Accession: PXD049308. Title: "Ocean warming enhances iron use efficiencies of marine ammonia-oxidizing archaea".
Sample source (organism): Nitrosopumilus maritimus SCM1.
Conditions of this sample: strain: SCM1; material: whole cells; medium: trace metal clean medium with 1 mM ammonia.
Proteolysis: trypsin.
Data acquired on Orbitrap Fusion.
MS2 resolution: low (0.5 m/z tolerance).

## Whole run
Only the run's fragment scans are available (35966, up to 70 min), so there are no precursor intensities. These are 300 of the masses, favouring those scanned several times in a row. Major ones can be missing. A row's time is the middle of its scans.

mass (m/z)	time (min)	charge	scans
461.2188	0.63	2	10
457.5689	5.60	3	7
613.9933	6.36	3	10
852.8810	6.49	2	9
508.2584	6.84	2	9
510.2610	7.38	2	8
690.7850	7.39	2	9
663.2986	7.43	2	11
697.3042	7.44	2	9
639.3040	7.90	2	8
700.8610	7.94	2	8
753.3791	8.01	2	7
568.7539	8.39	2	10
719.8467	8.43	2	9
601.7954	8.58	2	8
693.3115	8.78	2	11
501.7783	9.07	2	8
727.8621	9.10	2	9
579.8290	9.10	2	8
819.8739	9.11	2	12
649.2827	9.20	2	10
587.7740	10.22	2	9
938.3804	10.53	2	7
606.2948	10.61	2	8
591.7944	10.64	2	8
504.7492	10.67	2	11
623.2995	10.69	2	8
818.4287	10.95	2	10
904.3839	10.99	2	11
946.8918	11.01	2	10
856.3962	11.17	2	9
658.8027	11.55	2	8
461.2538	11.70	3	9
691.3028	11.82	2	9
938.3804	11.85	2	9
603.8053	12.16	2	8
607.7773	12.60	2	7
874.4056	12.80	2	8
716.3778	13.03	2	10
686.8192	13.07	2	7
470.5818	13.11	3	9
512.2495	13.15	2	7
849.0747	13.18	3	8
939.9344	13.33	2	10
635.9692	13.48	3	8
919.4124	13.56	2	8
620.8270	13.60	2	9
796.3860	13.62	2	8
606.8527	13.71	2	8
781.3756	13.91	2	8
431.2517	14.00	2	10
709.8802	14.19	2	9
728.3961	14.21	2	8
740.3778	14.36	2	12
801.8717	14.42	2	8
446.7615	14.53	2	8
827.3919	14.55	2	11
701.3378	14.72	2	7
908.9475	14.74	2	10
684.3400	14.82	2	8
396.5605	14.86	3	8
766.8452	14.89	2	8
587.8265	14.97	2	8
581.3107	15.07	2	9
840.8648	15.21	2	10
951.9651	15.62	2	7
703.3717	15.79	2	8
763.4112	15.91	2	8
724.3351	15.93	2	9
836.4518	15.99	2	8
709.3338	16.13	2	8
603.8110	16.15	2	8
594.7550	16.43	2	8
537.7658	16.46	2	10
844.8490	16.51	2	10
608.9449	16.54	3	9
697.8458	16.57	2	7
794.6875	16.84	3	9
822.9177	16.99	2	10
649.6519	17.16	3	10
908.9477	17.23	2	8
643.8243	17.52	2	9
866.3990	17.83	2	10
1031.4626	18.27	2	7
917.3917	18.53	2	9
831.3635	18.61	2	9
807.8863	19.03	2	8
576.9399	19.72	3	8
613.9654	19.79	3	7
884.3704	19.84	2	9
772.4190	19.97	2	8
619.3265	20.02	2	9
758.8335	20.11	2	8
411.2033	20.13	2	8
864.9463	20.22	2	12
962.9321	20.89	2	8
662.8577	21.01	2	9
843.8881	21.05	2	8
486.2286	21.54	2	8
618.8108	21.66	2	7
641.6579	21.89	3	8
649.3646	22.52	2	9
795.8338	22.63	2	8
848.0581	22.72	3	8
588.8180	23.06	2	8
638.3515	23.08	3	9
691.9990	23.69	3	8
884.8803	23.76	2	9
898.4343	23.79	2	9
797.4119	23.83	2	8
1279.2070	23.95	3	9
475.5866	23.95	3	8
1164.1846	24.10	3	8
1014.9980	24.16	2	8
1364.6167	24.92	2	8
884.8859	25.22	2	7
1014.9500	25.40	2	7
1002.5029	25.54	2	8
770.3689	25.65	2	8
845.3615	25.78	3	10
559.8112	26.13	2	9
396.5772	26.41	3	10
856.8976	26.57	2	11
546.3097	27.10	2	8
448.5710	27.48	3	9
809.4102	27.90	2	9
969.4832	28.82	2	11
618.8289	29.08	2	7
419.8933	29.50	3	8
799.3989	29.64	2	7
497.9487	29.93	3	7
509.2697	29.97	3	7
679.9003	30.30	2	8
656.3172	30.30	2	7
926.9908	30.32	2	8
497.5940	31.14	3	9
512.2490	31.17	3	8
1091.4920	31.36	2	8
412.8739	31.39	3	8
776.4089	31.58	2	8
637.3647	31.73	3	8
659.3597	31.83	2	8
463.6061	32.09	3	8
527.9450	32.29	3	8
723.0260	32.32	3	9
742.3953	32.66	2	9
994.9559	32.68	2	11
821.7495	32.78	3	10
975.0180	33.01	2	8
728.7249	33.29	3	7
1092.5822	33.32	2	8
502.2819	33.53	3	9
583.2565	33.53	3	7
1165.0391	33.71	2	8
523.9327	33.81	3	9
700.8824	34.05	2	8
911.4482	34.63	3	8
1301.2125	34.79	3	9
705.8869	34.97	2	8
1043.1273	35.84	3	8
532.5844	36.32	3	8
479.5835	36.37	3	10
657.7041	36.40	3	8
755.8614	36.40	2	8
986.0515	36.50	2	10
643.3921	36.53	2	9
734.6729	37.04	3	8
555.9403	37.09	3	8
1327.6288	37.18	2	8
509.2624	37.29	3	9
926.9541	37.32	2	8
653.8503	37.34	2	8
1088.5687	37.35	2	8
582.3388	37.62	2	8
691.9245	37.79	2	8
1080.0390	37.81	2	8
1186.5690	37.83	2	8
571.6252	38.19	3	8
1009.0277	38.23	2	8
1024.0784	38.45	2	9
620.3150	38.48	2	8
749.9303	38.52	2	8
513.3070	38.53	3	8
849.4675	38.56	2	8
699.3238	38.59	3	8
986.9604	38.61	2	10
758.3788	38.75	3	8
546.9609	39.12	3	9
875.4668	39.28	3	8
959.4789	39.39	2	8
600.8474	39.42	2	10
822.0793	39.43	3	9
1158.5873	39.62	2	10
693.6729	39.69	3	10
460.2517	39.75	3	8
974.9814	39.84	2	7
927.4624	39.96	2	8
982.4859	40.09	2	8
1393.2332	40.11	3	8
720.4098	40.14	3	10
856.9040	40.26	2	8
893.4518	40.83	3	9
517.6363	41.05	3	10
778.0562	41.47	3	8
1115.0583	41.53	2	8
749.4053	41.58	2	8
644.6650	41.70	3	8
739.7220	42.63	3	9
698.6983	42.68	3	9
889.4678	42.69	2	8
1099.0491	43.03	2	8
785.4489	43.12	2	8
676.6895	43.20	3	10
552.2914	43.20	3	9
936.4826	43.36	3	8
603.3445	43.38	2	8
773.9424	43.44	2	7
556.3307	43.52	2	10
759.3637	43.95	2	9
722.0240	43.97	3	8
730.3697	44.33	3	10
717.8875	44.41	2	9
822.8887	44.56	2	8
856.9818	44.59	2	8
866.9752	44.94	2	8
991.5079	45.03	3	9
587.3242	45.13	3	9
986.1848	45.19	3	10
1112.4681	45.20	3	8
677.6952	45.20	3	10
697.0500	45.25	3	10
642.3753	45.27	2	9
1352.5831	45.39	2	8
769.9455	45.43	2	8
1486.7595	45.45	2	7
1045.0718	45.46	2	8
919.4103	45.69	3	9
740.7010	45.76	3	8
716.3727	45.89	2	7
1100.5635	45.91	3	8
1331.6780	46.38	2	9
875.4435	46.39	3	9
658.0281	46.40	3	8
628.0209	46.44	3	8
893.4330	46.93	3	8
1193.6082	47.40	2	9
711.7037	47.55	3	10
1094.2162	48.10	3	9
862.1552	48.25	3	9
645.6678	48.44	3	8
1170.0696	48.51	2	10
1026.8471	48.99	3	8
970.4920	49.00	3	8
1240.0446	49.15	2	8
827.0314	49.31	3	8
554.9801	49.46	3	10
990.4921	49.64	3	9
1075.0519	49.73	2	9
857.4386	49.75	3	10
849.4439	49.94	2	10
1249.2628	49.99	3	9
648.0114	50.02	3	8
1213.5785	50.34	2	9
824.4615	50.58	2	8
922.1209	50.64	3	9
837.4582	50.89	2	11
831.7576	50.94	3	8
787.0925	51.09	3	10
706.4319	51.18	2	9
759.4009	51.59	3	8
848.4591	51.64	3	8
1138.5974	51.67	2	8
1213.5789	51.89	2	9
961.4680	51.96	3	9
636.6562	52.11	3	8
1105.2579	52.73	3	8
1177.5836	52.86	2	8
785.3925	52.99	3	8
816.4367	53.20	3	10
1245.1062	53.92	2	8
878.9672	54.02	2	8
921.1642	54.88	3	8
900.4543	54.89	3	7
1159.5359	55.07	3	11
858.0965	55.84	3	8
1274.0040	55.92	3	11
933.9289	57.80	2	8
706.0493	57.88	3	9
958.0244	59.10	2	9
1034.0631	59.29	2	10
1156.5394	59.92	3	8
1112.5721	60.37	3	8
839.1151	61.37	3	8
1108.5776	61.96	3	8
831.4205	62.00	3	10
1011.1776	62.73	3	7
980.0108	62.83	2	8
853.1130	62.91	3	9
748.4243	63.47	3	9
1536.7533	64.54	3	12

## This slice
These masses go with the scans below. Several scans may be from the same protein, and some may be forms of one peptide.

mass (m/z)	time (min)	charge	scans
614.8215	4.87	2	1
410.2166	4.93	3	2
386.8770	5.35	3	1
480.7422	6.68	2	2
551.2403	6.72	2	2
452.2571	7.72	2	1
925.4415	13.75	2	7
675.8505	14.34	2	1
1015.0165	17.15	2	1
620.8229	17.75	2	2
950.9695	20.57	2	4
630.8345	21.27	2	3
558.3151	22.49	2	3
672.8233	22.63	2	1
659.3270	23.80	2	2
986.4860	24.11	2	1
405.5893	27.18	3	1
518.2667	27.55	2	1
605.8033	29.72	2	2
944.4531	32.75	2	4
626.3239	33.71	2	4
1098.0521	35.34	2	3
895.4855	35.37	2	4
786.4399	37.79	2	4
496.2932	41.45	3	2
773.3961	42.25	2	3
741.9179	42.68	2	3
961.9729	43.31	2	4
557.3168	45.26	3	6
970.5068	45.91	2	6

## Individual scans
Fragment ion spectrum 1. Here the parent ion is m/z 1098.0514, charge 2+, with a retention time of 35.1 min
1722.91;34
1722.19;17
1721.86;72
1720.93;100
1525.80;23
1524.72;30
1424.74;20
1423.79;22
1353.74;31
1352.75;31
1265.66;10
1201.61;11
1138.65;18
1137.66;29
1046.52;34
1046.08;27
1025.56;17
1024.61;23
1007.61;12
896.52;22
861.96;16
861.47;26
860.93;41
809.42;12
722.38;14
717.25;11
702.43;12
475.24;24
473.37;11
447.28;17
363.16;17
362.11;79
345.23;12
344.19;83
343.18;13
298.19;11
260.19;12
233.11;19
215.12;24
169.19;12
Likeliest peptide: MTEIPVTASQIQSSGEFELK (0.99)
Protein: Copper resistance D domain protein (Nmar_1652, A9A1N3)
Peak assignments:
y(2) +LK: 260.19
y(6): 722.38
y(7) +S: 809.42
y(8) +S: 896.52
y(9) +Q: 1024.61
y(10) +I: 1137.66
y(11) +Q: 1265.66
y(12) +S: 1352.75
y(13) +A: 1423.79
y(14) +T: 1524.72
y(16) +PV: 1720.93
y(16)++: 860.93
b(2) +MT: 233.11
b(3) +E: 362.11
b(4) +I: 475.24
y(9)-NH3: 1007.61
b(2)-H2O: 215.12
b(3)-H2O: 344.19
a(4): 447.28
b(3) 13C: 363.16
y(9) 13C: 1025.56
y(10) 13C: 1138.65
y(12) 13C: 1353.74
y(13) 13C: 1424.74
y(14) 13C: 1525.80
y(16) 13C: 1721.86

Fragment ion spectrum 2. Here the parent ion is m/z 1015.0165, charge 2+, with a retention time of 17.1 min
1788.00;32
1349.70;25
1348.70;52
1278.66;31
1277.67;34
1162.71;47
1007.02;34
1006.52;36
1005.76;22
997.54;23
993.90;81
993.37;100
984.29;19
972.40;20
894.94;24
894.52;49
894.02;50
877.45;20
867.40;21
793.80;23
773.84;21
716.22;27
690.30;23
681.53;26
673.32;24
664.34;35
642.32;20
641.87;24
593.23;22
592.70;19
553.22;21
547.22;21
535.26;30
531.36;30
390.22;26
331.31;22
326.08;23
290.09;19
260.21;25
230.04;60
Likeliest peptide: KNPNNIADASQESESIAIK (0.99)
Protein: Uncharacterized protein (Nmar_1599, A9A617)
Peak assignments:
y(2) +IK: 260.21
y(3) +A: 331.31
y(5) +SI: 531.36
y(11): 1162.71
y(12) +D: 1277.67
y(13) +A: 1348.70
y(17)++: 894.02
b(6): 681.53
b(8) +AD: 867.40
b(12)++: 641.87
b(6)-NH3: 664.34
a(10): 997.54
y(12) 13C: 1278.66
y(13) 13C: 1349.70

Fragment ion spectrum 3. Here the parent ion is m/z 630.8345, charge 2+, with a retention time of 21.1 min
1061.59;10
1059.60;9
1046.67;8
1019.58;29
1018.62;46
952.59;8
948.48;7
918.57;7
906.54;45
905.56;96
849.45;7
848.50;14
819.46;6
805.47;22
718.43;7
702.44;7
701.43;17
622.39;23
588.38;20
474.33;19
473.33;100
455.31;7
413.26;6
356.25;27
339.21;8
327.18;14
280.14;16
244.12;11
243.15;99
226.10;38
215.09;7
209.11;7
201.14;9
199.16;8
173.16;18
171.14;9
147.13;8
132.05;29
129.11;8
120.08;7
Likeliest peptide: NQIGFIDPQTK (0.99)
Protein: Copper resistance D domain protein (Nmar_1652, A9A1N3)
Peak assignments:
y(1) +K: 147.13
y(4) +PQT: 473.33
y(5) +D: 588.38
y(6) +I: 701.43
y(7) +F: 848.50
y(8) +G: 905.56
y(9) +I: 1018.62
b(2) +NQ: 243.15
b(3) +I: 356.25
b(4) +G: 413.26
y(1)-H2O: 129.11
y(4)-H2O: 455.31
b(2)-NH3: 226.10
b(3)-NH3: 339.21
a(2): 215.09
Imm-F: 120.08
y(4) 13C: 474.33
y(6) 13C: 702.44
y(7) 13C: 849.45
y(8) 13C: 906.54
y(9) 13C: 1019.58

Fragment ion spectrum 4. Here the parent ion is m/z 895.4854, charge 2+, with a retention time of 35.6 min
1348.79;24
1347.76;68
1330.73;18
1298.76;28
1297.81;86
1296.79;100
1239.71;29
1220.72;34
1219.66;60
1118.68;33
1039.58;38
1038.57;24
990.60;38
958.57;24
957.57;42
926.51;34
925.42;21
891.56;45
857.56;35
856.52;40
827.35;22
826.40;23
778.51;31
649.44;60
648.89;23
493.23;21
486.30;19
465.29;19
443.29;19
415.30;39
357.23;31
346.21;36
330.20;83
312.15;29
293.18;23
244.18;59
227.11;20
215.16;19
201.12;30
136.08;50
Likeliest peptide: LTDIQTQVIEYELPK (0.99)
Protein: Copper resistance D domain protein (Nmar_1652, A9A1N3)
Peak assignments:
y(2) +PK: 244.18
y(3) +L: 357.23
y(4) +E: 486.30
y(5) +Y: 649.44
y(6) +E: 778.51
y(7) +I: 891.56
y(8) +V: 990.60
y(9) +Q: 1118.68
y(10) +T: 1219.66
y(11) +Q: 1347.76
b(2) +LT: 215.16
b(3) +D: 330.20
b(4) +I: 443.29
y(2)-NH3: 227.11
y(11)-NH3: 1330.73
b(3)-H2O: 312.15
a(4): 415.30
Imm-Y: 136.08
y(10) 13C: 1220.72
y(11) 13C: 1348.79

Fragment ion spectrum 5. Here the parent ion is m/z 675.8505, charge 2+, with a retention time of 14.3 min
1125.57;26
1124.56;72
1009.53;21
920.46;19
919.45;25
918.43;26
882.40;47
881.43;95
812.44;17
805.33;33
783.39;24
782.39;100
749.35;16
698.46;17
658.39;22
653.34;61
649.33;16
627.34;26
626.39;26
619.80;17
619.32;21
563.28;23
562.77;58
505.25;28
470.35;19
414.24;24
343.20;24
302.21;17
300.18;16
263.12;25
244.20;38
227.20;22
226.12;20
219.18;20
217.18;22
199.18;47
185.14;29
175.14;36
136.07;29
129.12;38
Likeliest peptide: LLDKVEGEYER (0.99)
Protein: Pyruvate flavodoxin/ferredoxin oxidoreductase domain protein (Nmar_0413, A9A5B0)
Peak assignments:
y(1) +R: 175.14
y(5): 653.34
y(6) +E: 782.39
y(7) +V: 881.43
y(8) +K: 1009.53
y(8)++: 505.25
y(9) +D: 1124.56
y(9)++: 562.77
y(10)++ +L: 619.32
b(2) +LL: 227.20
b(4) +DK: 470.35
b(6) +VE: 698.46
a(2): 199.18
Imm-Y: 136.07
y(6) 13C: 783.39
y(7) 13C: 882.40
y(9) 13C: 1125.57

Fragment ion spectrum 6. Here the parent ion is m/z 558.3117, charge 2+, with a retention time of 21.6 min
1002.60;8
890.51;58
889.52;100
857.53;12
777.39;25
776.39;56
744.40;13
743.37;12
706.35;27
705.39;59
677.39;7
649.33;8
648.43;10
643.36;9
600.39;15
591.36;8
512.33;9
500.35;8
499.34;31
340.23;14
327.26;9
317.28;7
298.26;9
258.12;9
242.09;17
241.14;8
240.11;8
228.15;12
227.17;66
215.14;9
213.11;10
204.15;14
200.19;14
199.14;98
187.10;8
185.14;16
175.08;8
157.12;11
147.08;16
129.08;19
Likeliest peptide: LILAGGPMSEK (0.99)
Protein: Glycosyl transferase family 4 (Nmar_0244, A9A312)
Peak assignments:
y(1) +K: 147.08
y(5): 591.36
y(6) +G: 648.43
y(7) +G: 705.39
y(8) +A: 776.39
y(9) +L: 889.52
y(10) +I: 1002.60
b(2) +LI: 227.17
b(3) +L: 340.23
y(1)-H2O: 129.08
y(2)-H2O: 258.12
a(2): 199.14
y(7) 13C: 706.35
y(8) 13C: 777.39
y(9) 13C: 890.51

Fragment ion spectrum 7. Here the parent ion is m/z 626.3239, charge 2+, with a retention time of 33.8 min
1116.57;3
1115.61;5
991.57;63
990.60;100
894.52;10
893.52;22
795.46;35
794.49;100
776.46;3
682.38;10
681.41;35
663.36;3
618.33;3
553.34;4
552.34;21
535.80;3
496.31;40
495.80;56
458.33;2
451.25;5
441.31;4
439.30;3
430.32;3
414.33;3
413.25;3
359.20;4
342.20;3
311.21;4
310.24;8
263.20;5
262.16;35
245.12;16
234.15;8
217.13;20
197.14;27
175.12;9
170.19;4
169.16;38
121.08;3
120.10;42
Likeliest peptide: FNPVLETFER (0.99)
Protein: Copper resistance D domain protein (Nmar_1652, A9A1N3)
Peak assignments:
y(1) +R: 175.12
y(3) +FE: 451.25
y(4) +T: 552.34
y(5) +E: 681.41
y(6) +L: 794.49
y(7) +V: 893.52
y(8) +P: 990.60
y(8)++: 495.80
b(2) +FN: 262.16
b(3) +P: 359.20
b(4) +V: 458.33
y(5)-H2O: 663.36
y(6)-H2O: 776.46
b(2)-NH3: 245.12
b(3)-NH3: 342.20
b(4)-NH3: 441.31
a(2): 234.15
a(4): 430.32
y(6) 13C: 795.46
y(7) 13C: 894.52
y(8) 13C: 991.57

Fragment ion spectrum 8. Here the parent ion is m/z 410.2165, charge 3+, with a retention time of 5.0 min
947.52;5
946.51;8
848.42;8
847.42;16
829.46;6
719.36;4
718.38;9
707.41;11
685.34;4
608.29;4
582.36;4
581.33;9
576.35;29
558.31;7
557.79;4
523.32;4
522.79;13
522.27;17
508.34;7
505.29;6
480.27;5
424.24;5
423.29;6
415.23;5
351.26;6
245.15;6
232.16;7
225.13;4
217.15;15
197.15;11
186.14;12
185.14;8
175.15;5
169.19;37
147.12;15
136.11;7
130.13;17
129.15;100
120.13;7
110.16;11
Likeliest peptide: GKPVEHTEGFK (0.99)
Protein: Glycosyl transferase family 4 (Nmar_0244, A9A312)
Peak assignments:
y(1) +K: 147.12
y(3) +GF: 351.26
y(4) +E: 480.27
y(5) +T: 581.33
y(6) +H: 718.38
y(7) +E: 847.42
y(8) +V: 946.51
y(9)++ +P: 522.27
b(2) +GK: 186.14
b(6)+++: 217.15
y(1)-H2O: 129.15
y(7)-H2O: 829.46
y(7)-H2O++: 415.23
b(2)-NH3: 169.19
Imm-H: 110.16
Imm-F: 120.13
y(5) 13C: 582.36
y(6) 13C: 719.36
y(7) 13C: 848.42
y(8) 13C: 947.52

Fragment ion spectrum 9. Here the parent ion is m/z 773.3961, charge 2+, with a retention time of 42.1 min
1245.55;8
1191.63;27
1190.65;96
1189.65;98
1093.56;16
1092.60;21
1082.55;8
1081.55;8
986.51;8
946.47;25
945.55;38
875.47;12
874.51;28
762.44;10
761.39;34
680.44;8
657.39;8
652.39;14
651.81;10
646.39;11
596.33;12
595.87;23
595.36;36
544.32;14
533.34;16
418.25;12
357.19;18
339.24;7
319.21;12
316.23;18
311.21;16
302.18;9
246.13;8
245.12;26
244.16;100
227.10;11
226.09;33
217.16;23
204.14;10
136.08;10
Likeliest peptide: ENLPFALDIDVDGK (0.99)
Protein: Copper resistance D domain protein (Nmar_1652, A9A1N3)
Peak assignments:
y(2) +GK: 204.14
y(3) +D: 319.21
y(4) +V: 418.25
y(5) +D: 533.34
y(6) +I: 646.39
y(7) +D: 761.39
y(8) +L: 874.51
y(9) +A: 945.55
y(10) +F: 1092.60
y(11) +P: 1189.65
y(11)++: 595.36
y(12)++ +L: 651.81
b(2) +EN: 244.16
b(3) +L: 357.19
y(3)-NH3: 302.18
b(2)-H2O: 226.09
b(3)-H2O: 339.24
y(7) 13C: 762.44
y(8) 13C: 875.47
y(9) 13C: 946.47
y(10) 13C: 1093.56

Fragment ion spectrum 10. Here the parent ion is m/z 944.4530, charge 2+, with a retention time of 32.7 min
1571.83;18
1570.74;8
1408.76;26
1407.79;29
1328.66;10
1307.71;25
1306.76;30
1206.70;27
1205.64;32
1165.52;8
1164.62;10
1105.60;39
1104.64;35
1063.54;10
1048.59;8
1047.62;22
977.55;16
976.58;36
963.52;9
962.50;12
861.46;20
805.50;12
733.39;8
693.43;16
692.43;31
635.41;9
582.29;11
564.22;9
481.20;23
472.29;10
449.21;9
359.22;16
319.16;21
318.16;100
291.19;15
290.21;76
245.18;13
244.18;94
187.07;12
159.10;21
Likeliest peptide: MWYTTTGAGNIGYIDPK (0.99)
Protein: Copper resistance D domain protein (Nmar_1652, A9A1N3)
Peak assignments:
y(2) +PK: 244.18
y(3) +D: 359.22
y(4) +I: 472.29
y(5) +Y: 635.41
y(6) +G: 692.43
y(7) +I: 805.50
y(9) +GN: 976.58
y(10) +A: 1047.62
y(11) +G: 1104.64
y(12) +T: 1205.64
y(13) +T: 1306.76
y(14) +T: 1407.79
y(15) +Y: 1570.74
b(2) +MW: 318.16
b(3) +Y: 481.20
b(4) +T: 582.29
b(4)-H2O: 564.22
a(2): 290.21
Imm-W: 159.10
y(6) 13C: 693.43
y(9) 13C: 977.55
y(10) 13C: 1048.59
y(12) 13C: 1206.70
y(13) 13C: 1307.71
y(14) 13C: 1408.76

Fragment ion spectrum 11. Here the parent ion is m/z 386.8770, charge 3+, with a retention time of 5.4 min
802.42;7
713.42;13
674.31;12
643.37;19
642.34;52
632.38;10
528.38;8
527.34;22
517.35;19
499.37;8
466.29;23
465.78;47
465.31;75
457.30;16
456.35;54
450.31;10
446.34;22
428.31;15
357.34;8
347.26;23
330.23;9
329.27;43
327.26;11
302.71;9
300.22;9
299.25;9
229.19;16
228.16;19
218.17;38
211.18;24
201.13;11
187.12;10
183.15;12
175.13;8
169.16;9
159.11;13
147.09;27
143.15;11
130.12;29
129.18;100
Likeliest peptide: ARVEADAVEAK (0.99)
Protein: Uncharacterized protein (Nmar_1599, A9A617)
Peak assignments:
y(1) +K: 147.09
y(2) +A: 218.17
y(3) +E: 347.26
y(4) +V: 446.34
y(5) +A: 517.35
y(6) +D: 632.38
y(9)++ +VEA: 465.78
b(2) +AR: 228.16
b(3) +V: 327.26
b(4) +E: 456.35
b(5) +A: 527.34
b(6) +D: 642.34
b(7) +A: 713.42
b(7)++: 357.34
y(1)-H2O: 129.18
y(2)-NH3: 201.13
y(3)-H2O: 329.27
b(2)-NH3: 211.18
a(3): 299.25
y(4)-H2O or a(4): 428.31
y(5)-H2O or a(5): 499.37
b(4) 13C: 457.30
b(5) 13C: 528.38
b(6) 13C: 643.37

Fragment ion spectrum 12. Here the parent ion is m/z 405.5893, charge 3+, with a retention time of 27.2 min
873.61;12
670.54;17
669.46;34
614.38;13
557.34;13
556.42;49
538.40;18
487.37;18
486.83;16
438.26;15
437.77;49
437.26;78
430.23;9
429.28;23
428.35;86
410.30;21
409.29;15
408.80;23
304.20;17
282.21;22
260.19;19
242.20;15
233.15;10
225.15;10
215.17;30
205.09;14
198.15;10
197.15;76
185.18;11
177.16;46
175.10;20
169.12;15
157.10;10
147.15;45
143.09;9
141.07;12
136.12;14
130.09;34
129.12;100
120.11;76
Likeliest peptide: ELVGFIKPALK (0.99)
Protein: Sec-independent protein translocase protein TatC (tatC, A9A5F9)
Peak assignments:
y(1) +K: 147.15
y(2) +L: 260.19
y(4) +PA: 428.35
y(5) +K: 556.42
y(6) +I: 669.46
y(7)++ +F: 408.80
y(8) +G: 873.61
y(8)++: 437.26
y(9)++ +V: 486.83
y(1)-H2O: 129.12
y(2)-H2O: 242.20
y(4)-H2O: 410.30
b(2)-H2O: 225.15
a(2): 215.17
Imm-F: 120.11
y(4) 13C: 429.28
y(5) 13C: 557.34
y(6) 13C: 670.54

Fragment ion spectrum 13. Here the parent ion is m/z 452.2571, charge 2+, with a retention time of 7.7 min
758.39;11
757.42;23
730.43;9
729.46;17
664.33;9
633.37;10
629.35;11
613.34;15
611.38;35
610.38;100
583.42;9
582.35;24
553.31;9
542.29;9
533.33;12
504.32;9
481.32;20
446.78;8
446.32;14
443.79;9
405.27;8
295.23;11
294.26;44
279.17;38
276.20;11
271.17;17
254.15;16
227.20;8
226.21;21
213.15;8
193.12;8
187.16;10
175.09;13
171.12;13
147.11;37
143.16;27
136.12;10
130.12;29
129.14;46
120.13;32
Likeliest peptide: NRPIEFK (0.99)
Protein: Copper resistance D domain protein (Nmar_1652, A9A1N3)
Peak assignments:
y(1) +K: 147.11
y(2) +F: 294.26
y(5) +PIE: 633.37
b(2) +NR: 271.17
b(4) +PI: 481.32
b(5) +E: 610.38
b(6) +F: 757.42
y(1)-H2O: 129.14
y(2)-H2O: 276.20
y(3)-H2O: 405.27
b(2)-NH3: 254.15
a(5): 582.35
a(6): 729.46
Imm-F: 120.13
b(5) 13C: 611.38
b(6) 13C: 758.39

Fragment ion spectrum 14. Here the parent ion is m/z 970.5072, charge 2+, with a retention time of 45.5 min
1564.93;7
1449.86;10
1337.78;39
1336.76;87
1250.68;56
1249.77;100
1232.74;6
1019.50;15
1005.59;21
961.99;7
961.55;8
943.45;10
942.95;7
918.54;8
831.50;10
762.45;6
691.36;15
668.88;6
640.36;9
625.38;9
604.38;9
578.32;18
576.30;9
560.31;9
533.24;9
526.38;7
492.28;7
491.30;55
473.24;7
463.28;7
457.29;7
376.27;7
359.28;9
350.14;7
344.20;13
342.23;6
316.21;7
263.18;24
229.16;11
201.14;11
Likeliest peptide: FDIDISPFSSGSNTILVK (0.99)
Protein: Copper resistance D domain protein (Nmar_1652, A9A1N3)
Peak assignments:
y(3) +LVK: 359.28
y(8): 831.50
y(9) +S: 918.54
y(10) +S: 1005.59
y(12) +PF: 1249.77
y(12)++: 625.38
y(13) +S: 1336.76
y(13)++: 668.88
y(14) +I: 1449.86
y(15) +D: 1564.93
b(2) +FD: 263.18
b(3) +I: 376.27
b(4) +D: 491.30
b(5) +I: 604.38
b(6) +S: 691.36
y(2)-NH3: 229.16
y(3)-NH3: 342.23
y(12)-NH3: 1232.74
b(4)-H2O: 473.24
a(4): 463.28
a(5): 576.30
precursor-H2O++: 961.55
b(4) 13C: 492.28
y(12) 13C: 1250.68
y(13) 13C: 1337.78

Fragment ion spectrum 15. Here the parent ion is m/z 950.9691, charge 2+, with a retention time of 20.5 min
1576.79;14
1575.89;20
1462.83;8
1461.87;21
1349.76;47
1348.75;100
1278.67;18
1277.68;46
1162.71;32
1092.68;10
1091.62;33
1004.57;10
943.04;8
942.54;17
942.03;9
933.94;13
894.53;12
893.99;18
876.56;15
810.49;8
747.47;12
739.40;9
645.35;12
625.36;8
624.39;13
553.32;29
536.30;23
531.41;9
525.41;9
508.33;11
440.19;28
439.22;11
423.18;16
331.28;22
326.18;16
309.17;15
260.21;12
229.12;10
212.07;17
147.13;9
Against scan 2, this peptide measures about 128.09 Da lighter. Shared peaks include that scan's y(2), y(3), y(5), y(11), y(12), y(13) and y(17)++. Moved by the same mass: scan 2's b(6) to 553.32 (b(5) here), b(8) to 739.40 (b(7) here).
Likeliest peptide: NPNNIADASQESESIAIK (0.99)
Protein: Uncharacterized protein (Nmar_1599, A9A617)
Peak assignments:
y(1) +K: 147.13
y(2) +I: 260.21
y(3) +A: 331.28
y(5) +SI: 531.41
y(7) +SE: 747.47
y(8) +E: 876.56
y(9) +Q: 1004.57
y(10) +S: 1091.62
y(11) +A: 1162.71
y(12) +D: 1277.68
y(13) +A: 1348.75
y(14) +I: 1461.87
y(15) +N: 1575.89
y(17)++ +PN: 893.99
b(2) +NP: 212.07
b(3) +N: 326.18
b(4) +N: 440.19
b(5) +I: 553.32
b(6) +A: 624.39
b(7) +D: 739.40
b(8) +A: 810.49
b(3)-NH3: 309.17
b(4)-NH3: 423.18
b(5)-NH3: 536.30
a(5): 525.41
precursor-H2O++: 942.03
y(10) 13C: 1092.68
y(12) 13C: 1278.67
y(13) 13C: 1349.76
y(14) 13C: 1462.83
y(15) 13C: 1576.79

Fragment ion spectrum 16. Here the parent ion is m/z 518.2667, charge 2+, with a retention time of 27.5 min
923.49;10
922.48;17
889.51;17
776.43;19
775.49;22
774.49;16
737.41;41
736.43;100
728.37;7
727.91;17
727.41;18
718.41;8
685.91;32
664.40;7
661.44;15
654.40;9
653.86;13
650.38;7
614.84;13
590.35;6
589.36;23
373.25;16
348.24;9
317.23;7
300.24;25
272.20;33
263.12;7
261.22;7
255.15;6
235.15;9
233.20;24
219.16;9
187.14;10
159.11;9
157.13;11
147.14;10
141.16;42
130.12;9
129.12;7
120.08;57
Likeliest peptide: IWFTDTPR (0.99)
Protein: Copper resistance D domain protein (Nmar_1652, A9A1N3)
Peak assignments:
y(3) +TPR: 373.25
y(5) +TD: 589.36
y(6) +F: 736.43
y(7) +W: 922.48
b(2) +IW: 300.24
y(1)-H2O: 157.13
y(2)-NH3: 255.15
y(6)-H2O: 718.41
y(2) or a(2): 272.20
Imm-F: 120.08
Imm-W: 159.11
y(5) 13C: 590.35
y(6) 13C: 737.41
y(7) 13C: 923.49

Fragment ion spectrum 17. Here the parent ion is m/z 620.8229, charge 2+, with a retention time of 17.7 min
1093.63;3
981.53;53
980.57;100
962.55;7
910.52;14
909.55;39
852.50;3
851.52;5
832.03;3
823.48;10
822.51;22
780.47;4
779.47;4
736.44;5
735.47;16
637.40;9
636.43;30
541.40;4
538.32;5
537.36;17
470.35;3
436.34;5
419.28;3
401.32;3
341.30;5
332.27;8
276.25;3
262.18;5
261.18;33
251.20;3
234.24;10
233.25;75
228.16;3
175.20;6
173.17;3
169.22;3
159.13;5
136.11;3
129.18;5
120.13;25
Likeliest peptide: FIASSVVTC[Carbamidomethyl]TR (0.99)
Protein: Pyruvate flavodoxin/ferredoxin oxidoreductase domain protein (Nmar_0413, A9A5B0)
Peak assignments:
y(1) +R: 175.20
y(2) +T: 276.25
y(3) +C[Carbamidomethyl]: 436.34
y(4) +T: 537.36
y(5) +V: 636.43
y(6) +V: 735.47
y(7) +S: 822.51
y(8) +S: 909.55
y(9) +A: 980.57
y(10) +I: 1093.63
b(2) +FI: 261.18
b(3) +A: 332.27
y(9)-H2O: 962.55
b(4)-H2O: 401.32
a(2): 233.25
y(4) 13C: 538.32
y(5) 13C: 637.40
y(6) 13C: 736.44
y(7) 13C: 823.48
y(8) 13C: 910.52
y(9) 13C: 981.53

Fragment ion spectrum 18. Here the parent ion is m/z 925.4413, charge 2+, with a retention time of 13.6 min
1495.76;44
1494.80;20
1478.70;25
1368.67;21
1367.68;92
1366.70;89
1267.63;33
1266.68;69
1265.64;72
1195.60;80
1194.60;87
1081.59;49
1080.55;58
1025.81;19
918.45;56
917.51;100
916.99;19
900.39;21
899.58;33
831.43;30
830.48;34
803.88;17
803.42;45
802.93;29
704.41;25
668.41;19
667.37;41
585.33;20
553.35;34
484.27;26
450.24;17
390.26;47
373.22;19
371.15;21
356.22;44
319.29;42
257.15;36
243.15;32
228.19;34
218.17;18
Likeliest peptide: INQQTANYSYNYATAK (0.99)
Protein: Pyruvate flavodoxin/ferredoxin oxidoreductase domain protein (Nmar_0413, A9A5B0)
Peak assignments:
y(2) +AK: 218.17
y(3) +T: 319.29
y(4) +A: 390.26
y(5) +Y: 553.35
y(6) +N: 667.37
y(7) +Y: 830.48
y(8) +S: 917.51
y(9) +Y: 1080.55
y(10) +N: 1194.60
y(11) +A: 1265.64
y(12) +T: 1366.70
y(13) +Q: 1494.80
b(2) +IN: 228.19
b(3) +Q: 356.22
b(4) +Q: 484.27
b(5) +T: 585.33
y(4)-NH3: 373.22
y(8)-H2O++: 450.24
y(14)-H2O++: 802.93
y(6) 13C: 668.41
y(8) 13C: 918.45
y(9) 13C: 1081.59
y(10) 13C: 1195.60
y(11) 13C: 1266.68
y(12) 13C: 1367.68

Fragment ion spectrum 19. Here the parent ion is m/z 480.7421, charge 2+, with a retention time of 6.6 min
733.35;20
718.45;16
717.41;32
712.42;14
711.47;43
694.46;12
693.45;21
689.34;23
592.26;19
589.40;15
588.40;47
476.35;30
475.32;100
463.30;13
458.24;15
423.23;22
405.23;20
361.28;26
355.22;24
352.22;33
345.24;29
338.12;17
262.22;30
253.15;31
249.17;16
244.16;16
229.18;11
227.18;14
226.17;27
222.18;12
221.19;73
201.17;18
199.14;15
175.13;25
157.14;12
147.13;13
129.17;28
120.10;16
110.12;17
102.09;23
Likeliest peptide: ENEINVSR (0.99)
Protein: Sec-independent protein translocase protein TatC (tatC, A9A5F9)
Peak assignments:
y(1) +R: 175.13
y(2) +S: 262.22
y(3) +V: 361.28
y(4) +N: 475.32
y(5) +I: 588.40
y(6) +E: 717.41
b(2) +EN: 244.16
y(1)-H2O: 157.14
b(2)-H2O: 226.17
b(3)-H2O: 355.22
a(1): 102.09
a(3): 345.24
y(4)-NH3 or a(4): 458.24
y(4) 13C: 476.35
y(5) 13C: 589.40
y(6) 13C: 718.45

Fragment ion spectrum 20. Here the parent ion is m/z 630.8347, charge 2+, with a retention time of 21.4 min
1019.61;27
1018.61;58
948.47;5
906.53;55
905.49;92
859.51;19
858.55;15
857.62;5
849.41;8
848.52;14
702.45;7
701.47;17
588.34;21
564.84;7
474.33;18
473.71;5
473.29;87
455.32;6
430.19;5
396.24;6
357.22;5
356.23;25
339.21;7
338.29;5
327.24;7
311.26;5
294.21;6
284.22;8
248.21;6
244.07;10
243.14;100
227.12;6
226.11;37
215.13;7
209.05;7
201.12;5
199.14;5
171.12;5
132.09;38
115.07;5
Same precursor as scan 3 and at about the same time. Shared peaks include scan 3's b(2), b(3), y(4), y(5), y(6), y(7), y(8) and y(9).
Likeliest peptide: NQIGFIDPQTK (0.99)
Protein: Copper resistance D domain protein (Nmar_1652, A9A1N3)
Peak assignments:
y(2) +TK: 248.21
y(4) +PQ: 473.29
y(5) +D: 588.34
y(6) +I: 701.47
y(7) +F: 848.52
y(8) +G: 905.49
y(9) +I: 1018.61
b(2) +NQ: 243.14
b(3) +I: 356.23
y(4)-H2O: 455.32
y(10)-H2O++: 564.84
b(2)-NH3: 226.11
b(3)-H2O: 338.29
b(3)-NH3: 339.21
b(4)-NH3: 396.24
a(2): 215.13
b(3) 13C: 357.22
y(6) 13C: 702.45
y(7) 13C: 849.41
y(8) 13C: 906.53
y(9) 13C: 1019.61

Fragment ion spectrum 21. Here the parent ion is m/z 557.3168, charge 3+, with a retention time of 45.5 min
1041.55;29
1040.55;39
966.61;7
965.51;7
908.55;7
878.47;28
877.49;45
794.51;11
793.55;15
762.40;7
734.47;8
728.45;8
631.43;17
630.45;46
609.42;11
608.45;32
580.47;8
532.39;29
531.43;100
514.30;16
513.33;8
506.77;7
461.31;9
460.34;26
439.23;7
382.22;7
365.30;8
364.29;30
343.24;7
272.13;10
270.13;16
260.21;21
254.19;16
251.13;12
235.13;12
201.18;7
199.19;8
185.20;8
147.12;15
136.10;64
Likeliest peptide: LLHPFPGDYVASLLK (0.99)
Protein: Pyruvate flavodoxin/ferredoxin oxidoreductase domain protein (Nmar_0413, A9A5B0)
Peak assignments:
y(1) +K: 147.12
y(2) +L: 260.21
y(4) +SL: 460.34
y(5) +A: 531.43
y(6) +V: 630.45
y(7) +Y: 793.55
y(8) +D: 908.55
y(9) +G: 965.51
b(3) +LLH: 364.29
b(5) +PF: 608.45
b(8) +PGD: 877.49
b(8)++: 439.23
b(9) +Y: 1040.55
y(5)-H2O: 513.33
a(2): 199.19
a(5): 580.47
a(7): 734.47
Imm-Y: 136.10
b(3) 13C: 365.30
y(5) 13C: 532.39
b(5) 13C: 609.42
y(6) 13C: 631.43
b(8) 13C: 878.47
b(9) 13C: 1041.55

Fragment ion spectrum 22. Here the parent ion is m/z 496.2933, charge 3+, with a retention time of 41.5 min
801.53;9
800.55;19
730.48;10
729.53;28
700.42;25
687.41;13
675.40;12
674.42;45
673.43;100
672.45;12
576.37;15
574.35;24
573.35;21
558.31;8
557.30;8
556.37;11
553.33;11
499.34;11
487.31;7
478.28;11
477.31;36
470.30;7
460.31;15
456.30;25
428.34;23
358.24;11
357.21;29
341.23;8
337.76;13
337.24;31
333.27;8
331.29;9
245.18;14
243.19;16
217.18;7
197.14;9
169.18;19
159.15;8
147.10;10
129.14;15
Likeliest peptide: NKPFSIAGVLEIAK (0.99)
Protein: Pyruvate flavodoxin/ferredoxin oxidoreductase domain protein (Nmar_0413, A9A5B0)
Peak assignments:
y(1) +K: 147.10
y(3) +IA: 331.29
y(4) +E: 460.31
y(5) +L: 573.35
y(6) +V: 672.45
y(7) +G: 729.53
y(8) +A: 800.55
b(2) +NK: 243.19
b(4) +PF: 487.31
b(6) +SI: 687.41
y(1)-H2O: 129.14
b(4)-NH3: 470.30
b(5)-H2O or y(5)-NH3: 556.37
b(5) or y(11)++: 574.35
y(7) 13C: 730.48
y(8) 13C: 801.53

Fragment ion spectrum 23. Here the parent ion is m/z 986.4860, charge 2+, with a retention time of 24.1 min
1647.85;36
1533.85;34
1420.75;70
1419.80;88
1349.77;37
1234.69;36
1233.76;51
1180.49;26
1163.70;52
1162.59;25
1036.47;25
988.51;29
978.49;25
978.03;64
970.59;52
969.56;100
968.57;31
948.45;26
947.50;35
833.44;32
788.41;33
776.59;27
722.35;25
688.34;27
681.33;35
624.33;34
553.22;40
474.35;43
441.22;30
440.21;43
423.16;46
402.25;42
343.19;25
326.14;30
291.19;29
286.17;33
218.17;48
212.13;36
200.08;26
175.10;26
Against scan 15, this peptide measures about 71.03 Da heavier. Shared peaks include that scan's b(2), b(3), b(4), b(5) and b(6). Shifted by that mass: that scan's y(1) to 218.17 (y(2) here), y(3) to 402.25 (y(4) here), y(8) to 947.50 (y(9) here), y(10) to 1162.59 (y(11) here), y(11) to 1233.76 (y(12) here).
Likeliest peptide: NPNNIADASQESESIAIKA (0.99)
Protein: Uncharacterized protein (Nmar_1599, A9A617)
Peak assignments:
y(2) +KA: 218.17
y(4) +AI: 402.25
y(9): 947.50
y(9)++: 474.35
y(11) +SQ: 1162.59
y(12) +A: 1233.76
y(14) +AD: 1419.80
b(2) +NP: 212.13
b(3) +N: 326.14
b(4) +N: 440.21
b(5) +I: 553.22
b(6) +A: 624.33
y(2)-H2O: 200.08
b(4)-NH3: 423.16
b(7)-NH3: 722.35
y(9) 13C: 948.45
y(12) 13C: 1234.69
y(14) 13C: 1420.75

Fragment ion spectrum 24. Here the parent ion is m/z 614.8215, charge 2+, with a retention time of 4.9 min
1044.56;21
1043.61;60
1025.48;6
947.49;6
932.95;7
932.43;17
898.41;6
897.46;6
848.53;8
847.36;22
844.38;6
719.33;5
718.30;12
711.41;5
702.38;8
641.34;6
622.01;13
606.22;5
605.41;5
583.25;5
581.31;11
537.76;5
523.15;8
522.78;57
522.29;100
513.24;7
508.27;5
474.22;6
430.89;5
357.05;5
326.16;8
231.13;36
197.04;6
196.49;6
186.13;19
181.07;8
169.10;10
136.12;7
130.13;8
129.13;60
Same neutral mass as scan 8, in a different charge state and at about the same time. Shared peaks include that scan's b(2), y(5), y(6), y(7) and y(9)++.
Likeliest peptide: GKPVEHTEGFK (0.99)
Protein: Glycosyl transferase family 4 (Nmar_0244, A9A312)
Peak assignments:
y(5): 581.31
y(6) +H: 718.30
y(7) +E: 847.36
y(9) +PV: 1043.61
y(9)++: 522.29
b(2) +GK: 186.13
y(1)-H2O: 129.13
y(9)-H2O: 1025.48
y(9)-H2O++: 513.24
b(2)-NH3: 169.10
y(6) 13C: 719.33
y(7) 13C: 848.53
y(9) 13C: 1044.56

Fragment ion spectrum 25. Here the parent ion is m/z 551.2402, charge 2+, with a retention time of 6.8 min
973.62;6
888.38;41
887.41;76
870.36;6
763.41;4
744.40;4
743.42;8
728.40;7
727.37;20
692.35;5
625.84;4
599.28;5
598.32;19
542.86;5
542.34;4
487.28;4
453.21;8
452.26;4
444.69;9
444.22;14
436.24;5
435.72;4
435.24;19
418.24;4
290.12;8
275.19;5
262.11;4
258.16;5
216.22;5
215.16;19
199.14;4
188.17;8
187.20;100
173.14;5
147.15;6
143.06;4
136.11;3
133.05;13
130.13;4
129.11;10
Likeliest peptide: TLC[Carbamidomethyl]EYC[Carbamidomethyl]QK (0.99)
Protein: Uncharacterized protein (Nmar_1599, A9A617)
Peak assignments:
y(1) +K: 147.15
y(2) +Q: 275.19
y(3) +C[Carbamidomethyl]: 435.24
y(4) +Y: 598.32
y(5) +E: 727.37
y(6) +C[Carbamidomethyl]: 887.41
y(6)++: 444.22
b(2) +TL: 215.16
y(1)-H2O: 129.11
y(2)-NH3: 258.16
y(3)-NH3: 418.24
y(6)-NH3: 870.36
b(4)-NH3: 487.28
a(2): 187.20
precursor-H2O++: 542.34
Imm-Y: 136.11
y(4) 13C: 599.28
y(5) 13C: 728.40
y(6) 13C: 888.38

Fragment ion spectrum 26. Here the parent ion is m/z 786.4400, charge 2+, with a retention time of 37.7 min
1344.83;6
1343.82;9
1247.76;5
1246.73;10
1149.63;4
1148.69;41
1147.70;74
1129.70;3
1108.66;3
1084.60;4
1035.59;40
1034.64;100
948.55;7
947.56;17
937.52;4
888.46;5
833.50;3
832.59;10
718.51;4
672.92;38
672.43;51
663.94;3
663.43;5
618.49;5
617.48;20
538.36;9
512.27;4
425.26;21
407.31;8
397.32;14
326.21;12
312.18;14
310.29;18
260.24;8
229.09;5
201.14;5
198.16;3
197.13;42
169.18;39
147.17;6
Likeliest peptide: LDPVISDNTPLFIK (0.99)
Protein: Copper resistance D domain protein (Nmar_1652, A9A1N3)
Peak assignments:
y(1) +K: 147.17
y(2) +I: 260.24
y(5) +PLF: 617.48
y(6) +T: 718.51
y(7) +N: 832.59
y(8) +D: 947.56
y(9) +S: 1034.64
y(10) +I: 1147.70
y(11) +V: 1246.73
y(12) +P: 1343.82
y(12)++: 672.43
b(2) +LD: 229.09
b(3) +P: 326.21
b(4) +V: 425.26
b(5) +I: 538.36
y(10)-H2O: 1129.70
y(12)-H2O++: 663.43
b(9)-H2O: 937.52
a(2): 201.14
a(4): 397.32
y(5) 13C: 618.49
y(7) 13C: 833.50
y(8) 13C: 948.55
y(9) 13C: 1035.59
y(10) 13C: 1148.69
y(11) 13C: 1247.76
y(12) 13C: 1344.83

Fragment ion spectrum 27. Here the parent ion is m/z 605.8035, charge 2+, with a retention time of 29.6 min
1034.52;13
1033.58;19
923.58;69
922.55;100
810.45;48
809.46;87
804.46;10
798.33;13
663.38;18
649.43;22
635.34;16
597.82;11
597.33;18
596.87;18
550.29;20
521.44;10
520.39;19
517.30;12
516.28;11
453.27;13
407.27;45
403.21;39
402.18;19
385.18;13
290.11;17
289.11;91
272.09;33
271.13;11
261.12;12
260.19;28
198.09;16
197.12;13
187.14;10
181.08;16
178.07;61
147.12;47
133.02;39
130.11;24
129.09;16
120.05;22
Likeliest peptide: C[Carbamidomethyl]QIC[Carbamidomethyl]EIFIK (0.99)
Protein: Uncharacterized protein (Nmar_1599, A9A617)
Peak assignments:
y(1) +K: 147.12
y(2) +I: 260.19
y(3) +F: 407.27
y(4) +I: 520.39
y(5) +E: 649.43
y(6) +C[Carbamidomethyl]: 809.46
y(7) +I: 922.55
b(2) +C[Carbamidomethyl]Q: 289.11
b(3) +I: 402.18
b(6) +C[Carbamidomethyl]EI: 804.46
y(1)-H2O: 129.09
y(1)-NH3: 130.11
y(8)-NH3: 1033.58
b(2)-H2O: 271.13
b(2)-NH3: 272.09
b(3)-NH3: 385.18
a(1): 133.02
precursor-H2O++: 596.87
Imm-F: 120.05
y(6) 13C: 810.45
y(7) 13C: 923.58
y(8)-NH3 13C: 1034.52

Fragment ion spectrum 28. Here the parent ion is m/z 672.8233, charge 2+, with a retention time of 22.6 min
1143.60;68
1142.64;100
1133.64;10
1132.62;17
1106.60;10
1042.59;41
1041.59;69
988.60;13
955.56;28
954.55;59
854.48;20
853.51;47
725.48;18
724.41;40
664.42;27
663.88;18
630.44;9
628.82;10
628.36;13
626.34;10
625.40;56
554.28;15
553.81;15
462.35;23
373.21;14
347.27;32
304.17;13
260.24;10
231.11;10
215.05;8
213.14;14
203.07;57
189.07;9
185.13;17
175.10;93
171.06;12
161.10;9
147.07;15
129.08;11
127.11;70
Likeliest peptide: AMTSTEVYDSLK (0.99)
Protein: Pyruvate flavodoxin/ferredoxin oxidoreductase domain protein (Nmar_0413, A9A5B0)
Peak assignments:
y(1) +K: 147.07
y(2) +L: 260.24
y(3) +S: 347.27
y(4) +D: 462.35
y(5) +Y: 625.40
y(6) +V: 724.41
y(7) +E: 853.51
y(8) +T: 954.55
y(9) +S: 1041.59
y(10) +T: 1142.64
b(2) +AM: 203.07
b(3) +T: 304.17
y(1)-H2O: 129.08
y(11)-H2O++: 628.36
b(2)-H2O: 185.13
b(4)-H2O: 373.21
a(2): 175.10
precursor-H2O++: 663.88
y(5) 13C: 626.34
y(6) 13C: 725.48
y(7) 13C: 854.48
y(8) 13C: 955.56
y(9) 13C: 1042.59
y(10) 13C: 1143.60

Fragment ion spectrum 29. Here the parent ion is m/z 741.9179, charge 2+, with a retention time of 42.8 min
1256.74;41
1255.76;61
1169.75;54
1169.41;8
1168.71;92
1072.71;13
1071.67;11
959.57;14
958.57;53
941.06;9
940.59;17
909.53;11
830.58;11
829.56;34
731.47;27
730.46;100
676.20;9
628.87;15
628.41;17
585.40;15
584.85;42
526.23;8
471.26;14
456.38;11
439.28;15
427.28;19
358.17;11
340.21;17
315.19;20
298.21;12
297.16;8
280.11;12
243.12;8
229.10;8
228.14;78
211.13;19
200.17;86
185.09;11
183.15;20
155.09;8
Likeliest peptide: NISPIEVPMEIIK (0.99)
Protein: Copper resistance D domain protein (Nmar_1652, A9A1N3)
Peak assignments:
y(6): 730.46
y(7) +V: 829.56
y(8) +E: 958.57
y(9) +I: 1071.67
y(10) +P: 1168.71
y(10)++: 584.85
y(11) +S: 1255.76
y(11)++: 628.41
b(2) +NI: 228.14
b(3) +S: 315.19
y(2)-NH3: 243.12
y(8)-H2O: 940.59
b(2)-NH3: 211.13
b(3)-H2O: 297.16
b(3)-NH3: 298.21
a(2): 200.17
y(6) 13C: 731.47
y(7) 13C: 830.58
y(8) 13C: 959.57
y(11) 13C: 1256.74

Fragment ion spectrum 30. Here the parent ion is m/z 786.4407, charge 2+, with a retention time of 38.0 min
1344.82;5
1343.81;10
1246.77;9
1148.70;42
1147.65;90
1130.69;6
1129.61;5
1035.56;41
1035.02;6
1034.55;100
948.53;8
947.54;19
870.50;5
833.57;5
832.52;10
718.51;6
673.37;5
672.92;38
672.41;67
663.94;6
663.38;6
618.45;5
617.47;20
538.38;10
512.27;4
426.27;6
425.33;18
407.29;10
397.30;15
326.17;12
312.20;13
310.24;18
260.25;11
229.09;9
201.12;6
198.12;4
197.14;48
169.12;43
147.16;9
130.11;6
Same precursor as scan 26 and at about the same time. Recurring here: that scan's y(6), y(7), y(8), y(9), y(10), y(11), y(12) and y(12)++.
Likeliest peptide: LDPVISDNTPLFIK (0.99)
Protein: Copper resistance D domain protein (Nmar_1652, A9A1N3)
Peak assignments:
y(1) +K: 147.16
y(2) +I: 260.25
y(5) +PLF: 617.47
y(6) +T: 718.51
y(7) +N: 832.52
y(8) +D: 947.54
y(9) +S: 1034.55
y(10) +I: 1147.65
y(11) +V: 1246.77
y(12) +P: 1343.81
y(12)++: 672.41
b(2) +LD: 229.09
b(3) +P: 326.17
b(4) +V: 425.33
b(5) +I: 538.38
y(1)-NH3: 130.11
y(10)-H2O: 1129.61
y(10)-NH3: 1130.69
y(12)-H2O++: 663.38
a(2): 201.12
a(4): 397.30
y(3) or b(4)-H2O: 407.29
b(4) 13C: 426.27
y(5) 13C: 618.45
y(7) 13C: 833.57
y(8) 13C: 948.53
y(10) 13C: 1148.70
y(12) 13C: 1344.82

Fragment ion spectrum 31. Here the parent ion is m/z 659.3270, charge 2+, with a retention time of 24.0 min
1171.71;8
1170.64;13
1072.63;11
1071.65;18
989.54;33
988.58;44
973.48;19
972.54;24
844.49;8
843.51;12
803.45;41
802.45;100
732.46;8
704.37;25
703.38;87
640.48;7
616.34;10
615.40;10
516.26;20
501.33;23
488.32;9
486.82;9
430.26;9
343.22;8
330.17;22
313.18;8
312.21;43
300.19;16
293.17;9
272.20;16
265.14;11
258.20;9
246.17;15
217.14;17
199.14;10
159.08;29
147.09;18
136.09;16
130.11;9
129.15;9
Likeliest peptide: DTLWVSDASAPR (0.99)
Protein: Copper resistance D domain protein (Nmar_1652, A9A1N3)
Peak assignments:
y(2) +PR: 272.20
y(3) +A: 343.22
y(4) +S: 430.26
y(5) +A: 501.33
y(6) +D: 616.34
y(7) +S: 703.38
y(8) +V: 802.45
y(9) +W: 988.58
b(2) +DT: 217.14
b(3) +L: 330.17
b(4) +W: 516.26
b(5) +V: 615.40
b(2)-H2O: 199.14
b(3)-H2O: 312.21
a(4): 488.32
Imm-W: 159.08
y(7) 13C: 704.37
y(8) 13C: 803.45
y(9) 13C: 989.54

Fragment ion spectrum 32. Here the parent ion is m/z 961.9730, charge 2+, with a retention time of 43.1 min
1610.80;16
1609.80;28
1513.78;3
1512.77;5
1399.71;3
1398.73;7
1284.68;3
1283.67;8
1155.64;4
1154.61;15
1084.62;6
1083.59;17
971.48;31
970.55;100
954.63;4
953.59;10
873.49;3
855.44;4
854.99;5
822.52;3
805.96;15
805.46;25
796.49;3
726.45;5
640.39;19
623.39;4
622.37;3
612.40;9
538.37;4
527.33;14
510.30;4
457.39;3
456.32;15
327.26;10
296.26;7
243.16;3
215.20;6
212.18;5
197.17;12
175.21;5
Likeliest peptide: ITVPNDEALPFGMTFDR (0.99)
Protein: Copper resistance D domain protein (Nmar_1652, A9A1N3)
Peak assignments:
y(1) +R: 175.21
y(4) +TFD: 538.37
y(6) +GM: 726.45
y(7) +F: 873.49
y(8) +P: 970.55
y(9) +L: 1083.59
y(10) +A: 1154.61
y(11) +E: 1283.67
y(12) +D: 1398.73
y(13) +N: 1512.77
y(14) +P: 1609.80
y(14)++: 805.46
y(15)++ +V: 854.99
b(2) +IT: 215.20
b(6): 640.39
b(9) +EAL: 953.59
y(7)-H2O: 855.44
y(14)-H2O++: 796.49
b(2)-H2O: 197.17
b(3)-H2O: 296.26
b(6)-H2O: 622.37
b(6)-NH3: 623.39
b(8)-H2O: 822.52
a(6): 612.40
b(9) 13C: 954.63
y(8) 13C: 971.48
y(9) 13C: 1084.62
y(10) 13C: 1155.64
y(11) 13C: 1284.68
y(12) 13C: 1399.71
y(13) 13C: 1513.78
y(14) 13C: 1610.80

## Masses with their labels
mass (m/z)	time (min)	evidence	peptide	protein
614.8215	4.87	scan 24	GKPVEHTEGFK	Glycosyl transferase family 4 (A9A312)
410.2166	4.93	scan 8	GKPVEHTEGFK	Glycosyl transferase family 4 (A9A312)
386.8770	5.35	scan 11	ARVEADAVEAK	Uncharacterized protein (A9A617)
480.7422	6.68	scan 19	ENEINVSR	tatC
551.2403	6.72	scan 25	TLC[Carbamidomethyl]EYC[Carbamidomethyl]QK	Uncharacterized protein (A9A617)
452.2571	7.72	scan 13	NRPIEFK	Copper resistance D domain protein (A9A1N3)
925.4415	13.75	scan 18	INQQTANYSYNYATAK	Pyruvate flavodoxin/ferredoxin oxidoreductase domain protein (A9A5B0)
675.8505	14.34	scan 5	LLDKVEGEYER	Pyruvate flavodoxin/ferredoxin oxidoreductase domain protein (A9A5B0)
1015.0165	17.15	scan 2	KNPNNIADASQESESIAIK	Uncharacterized protein (A9A617)
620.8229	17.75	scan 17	FIASSVVTC[Carbamidomethyl]TR	Pyruvate flavodoxin/ferredoxin oxidoreductase domain protein (A9A5B0)
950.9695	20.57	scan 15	NPNNIADASQESESIAIK	Uncharacterized protein (A9A617)
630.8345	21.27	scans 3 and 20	NQIGFIDPQTK	Copper resistance D domain protein (A9A1N3)
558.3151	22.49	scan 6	LILAGGPMSEK	Glycosyl transferase family 4 (A9A312)
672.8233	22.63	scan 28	AMTSTEVYDSLK	Pyruvate flavodoxin/ferredoxin oxidoreductase domain protein (A9A5B0)
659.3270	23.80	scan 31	DTLWVSDASAPR	Copper resistance D domain protein (A9A1N3)
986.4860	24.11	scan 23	NPNNIADASQESESIAIKA	Uncharacterized protein (A9A617)
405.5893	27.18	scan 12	ELVGFIKPALK	tatC
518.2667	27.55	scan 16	IWFTDTPR	Copper resistance D domain protein (A9A1N3)
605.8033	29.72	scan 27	C[Carbamidomethyl]QIC[Carbamidomethyl]EIFIK	Uncharacterized protein (A9A617)
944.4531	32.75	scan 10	MWYTTTGAGNIGYIDPK	Copper resistance D domain protein (A9A1N3)
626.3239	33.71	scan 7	FNPVLETFER	Copper resistance D domain protein (A9A1N3)
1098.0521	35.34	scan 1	MTEIPVTASQIQSSGEFELK	Copper resistance D domain protein (A9A1N3)
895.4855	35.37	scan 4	LTDIQTQVIEYELPK	Copper resistance D domain protein (A9A1N3)
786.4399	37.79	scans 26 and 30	LDPVISDNTPLFIK	Copper resistance D domain protein (A9A1N3)
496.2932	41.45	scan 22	NKPFSIAGVLEIAK	Pyruvate flavodoxin/ferredoxin oxidoreductase domain protein (A9A5B0)
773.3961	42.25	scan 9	ENLPFALDIDVDGK	Copper resistance D domain protein (A9A1N3)
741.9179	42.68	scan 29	NISPIEVPMEIIK	Copper resistance D domain protein (A9A1N3)
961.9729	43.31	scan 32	ITVPNDEALPFGMTFDR	Copper resistance D domain protein (A9A1N3)
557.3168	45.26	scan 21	LLHPFPGDYVASLLK	Pyruvate flavodoxin/ferredoxin oxidoreductase domain protein (A9A5B0)
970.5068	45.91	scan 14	FDIDISPFSSGSNTILVK	Copper resistance D domain protein (A9A1N3)

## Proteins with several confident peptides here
- Scans 1, 3, 4, 7, 9, 10, 13, 14, 16, 20, 26, 29, 30, 31 and 32: 13 peptides of Copper resistance D domain protein (Nmar_1652, A9A1N3). These scans cover residues 466-483, 508-520, 524-530, 567-581, 594-605, 637-655, 665-678, 714-744, 784-810 and 872-891 of its 927 residues.
- Scans 2, 11, 15, 23, 25 and 27: 6 peptides of Uncharacterized protein (Nmar_1599, A9A617). These scans cover residues 28-36, 64-74, 108-115 and 129-148 of its 148 residues.
- Scans 5, 17, 18, 21, 22 and 28: 6 peptides of Pyruvate flavodoxin/ferredoxin oxidoreductase domain protein (Nmar_0413, A9A5B0). These scans cover residues 126-139, 209-224, 416-426, 439-449, 555-569 and 608-619 of its 636 residues.
- Scans 6, 8 and 24: 2 peptides of Glycosyl transferase family 4 (Nmar_0244, A9A312). These scans cover residues 266-276 and 292-302 of its 330 residues.
- Scans 12 and 19: 2 peptides of Sec-independent protein translocase protein TatC (tatC, A9A5F9). These scans cover residues 108-126 of its 263 residues.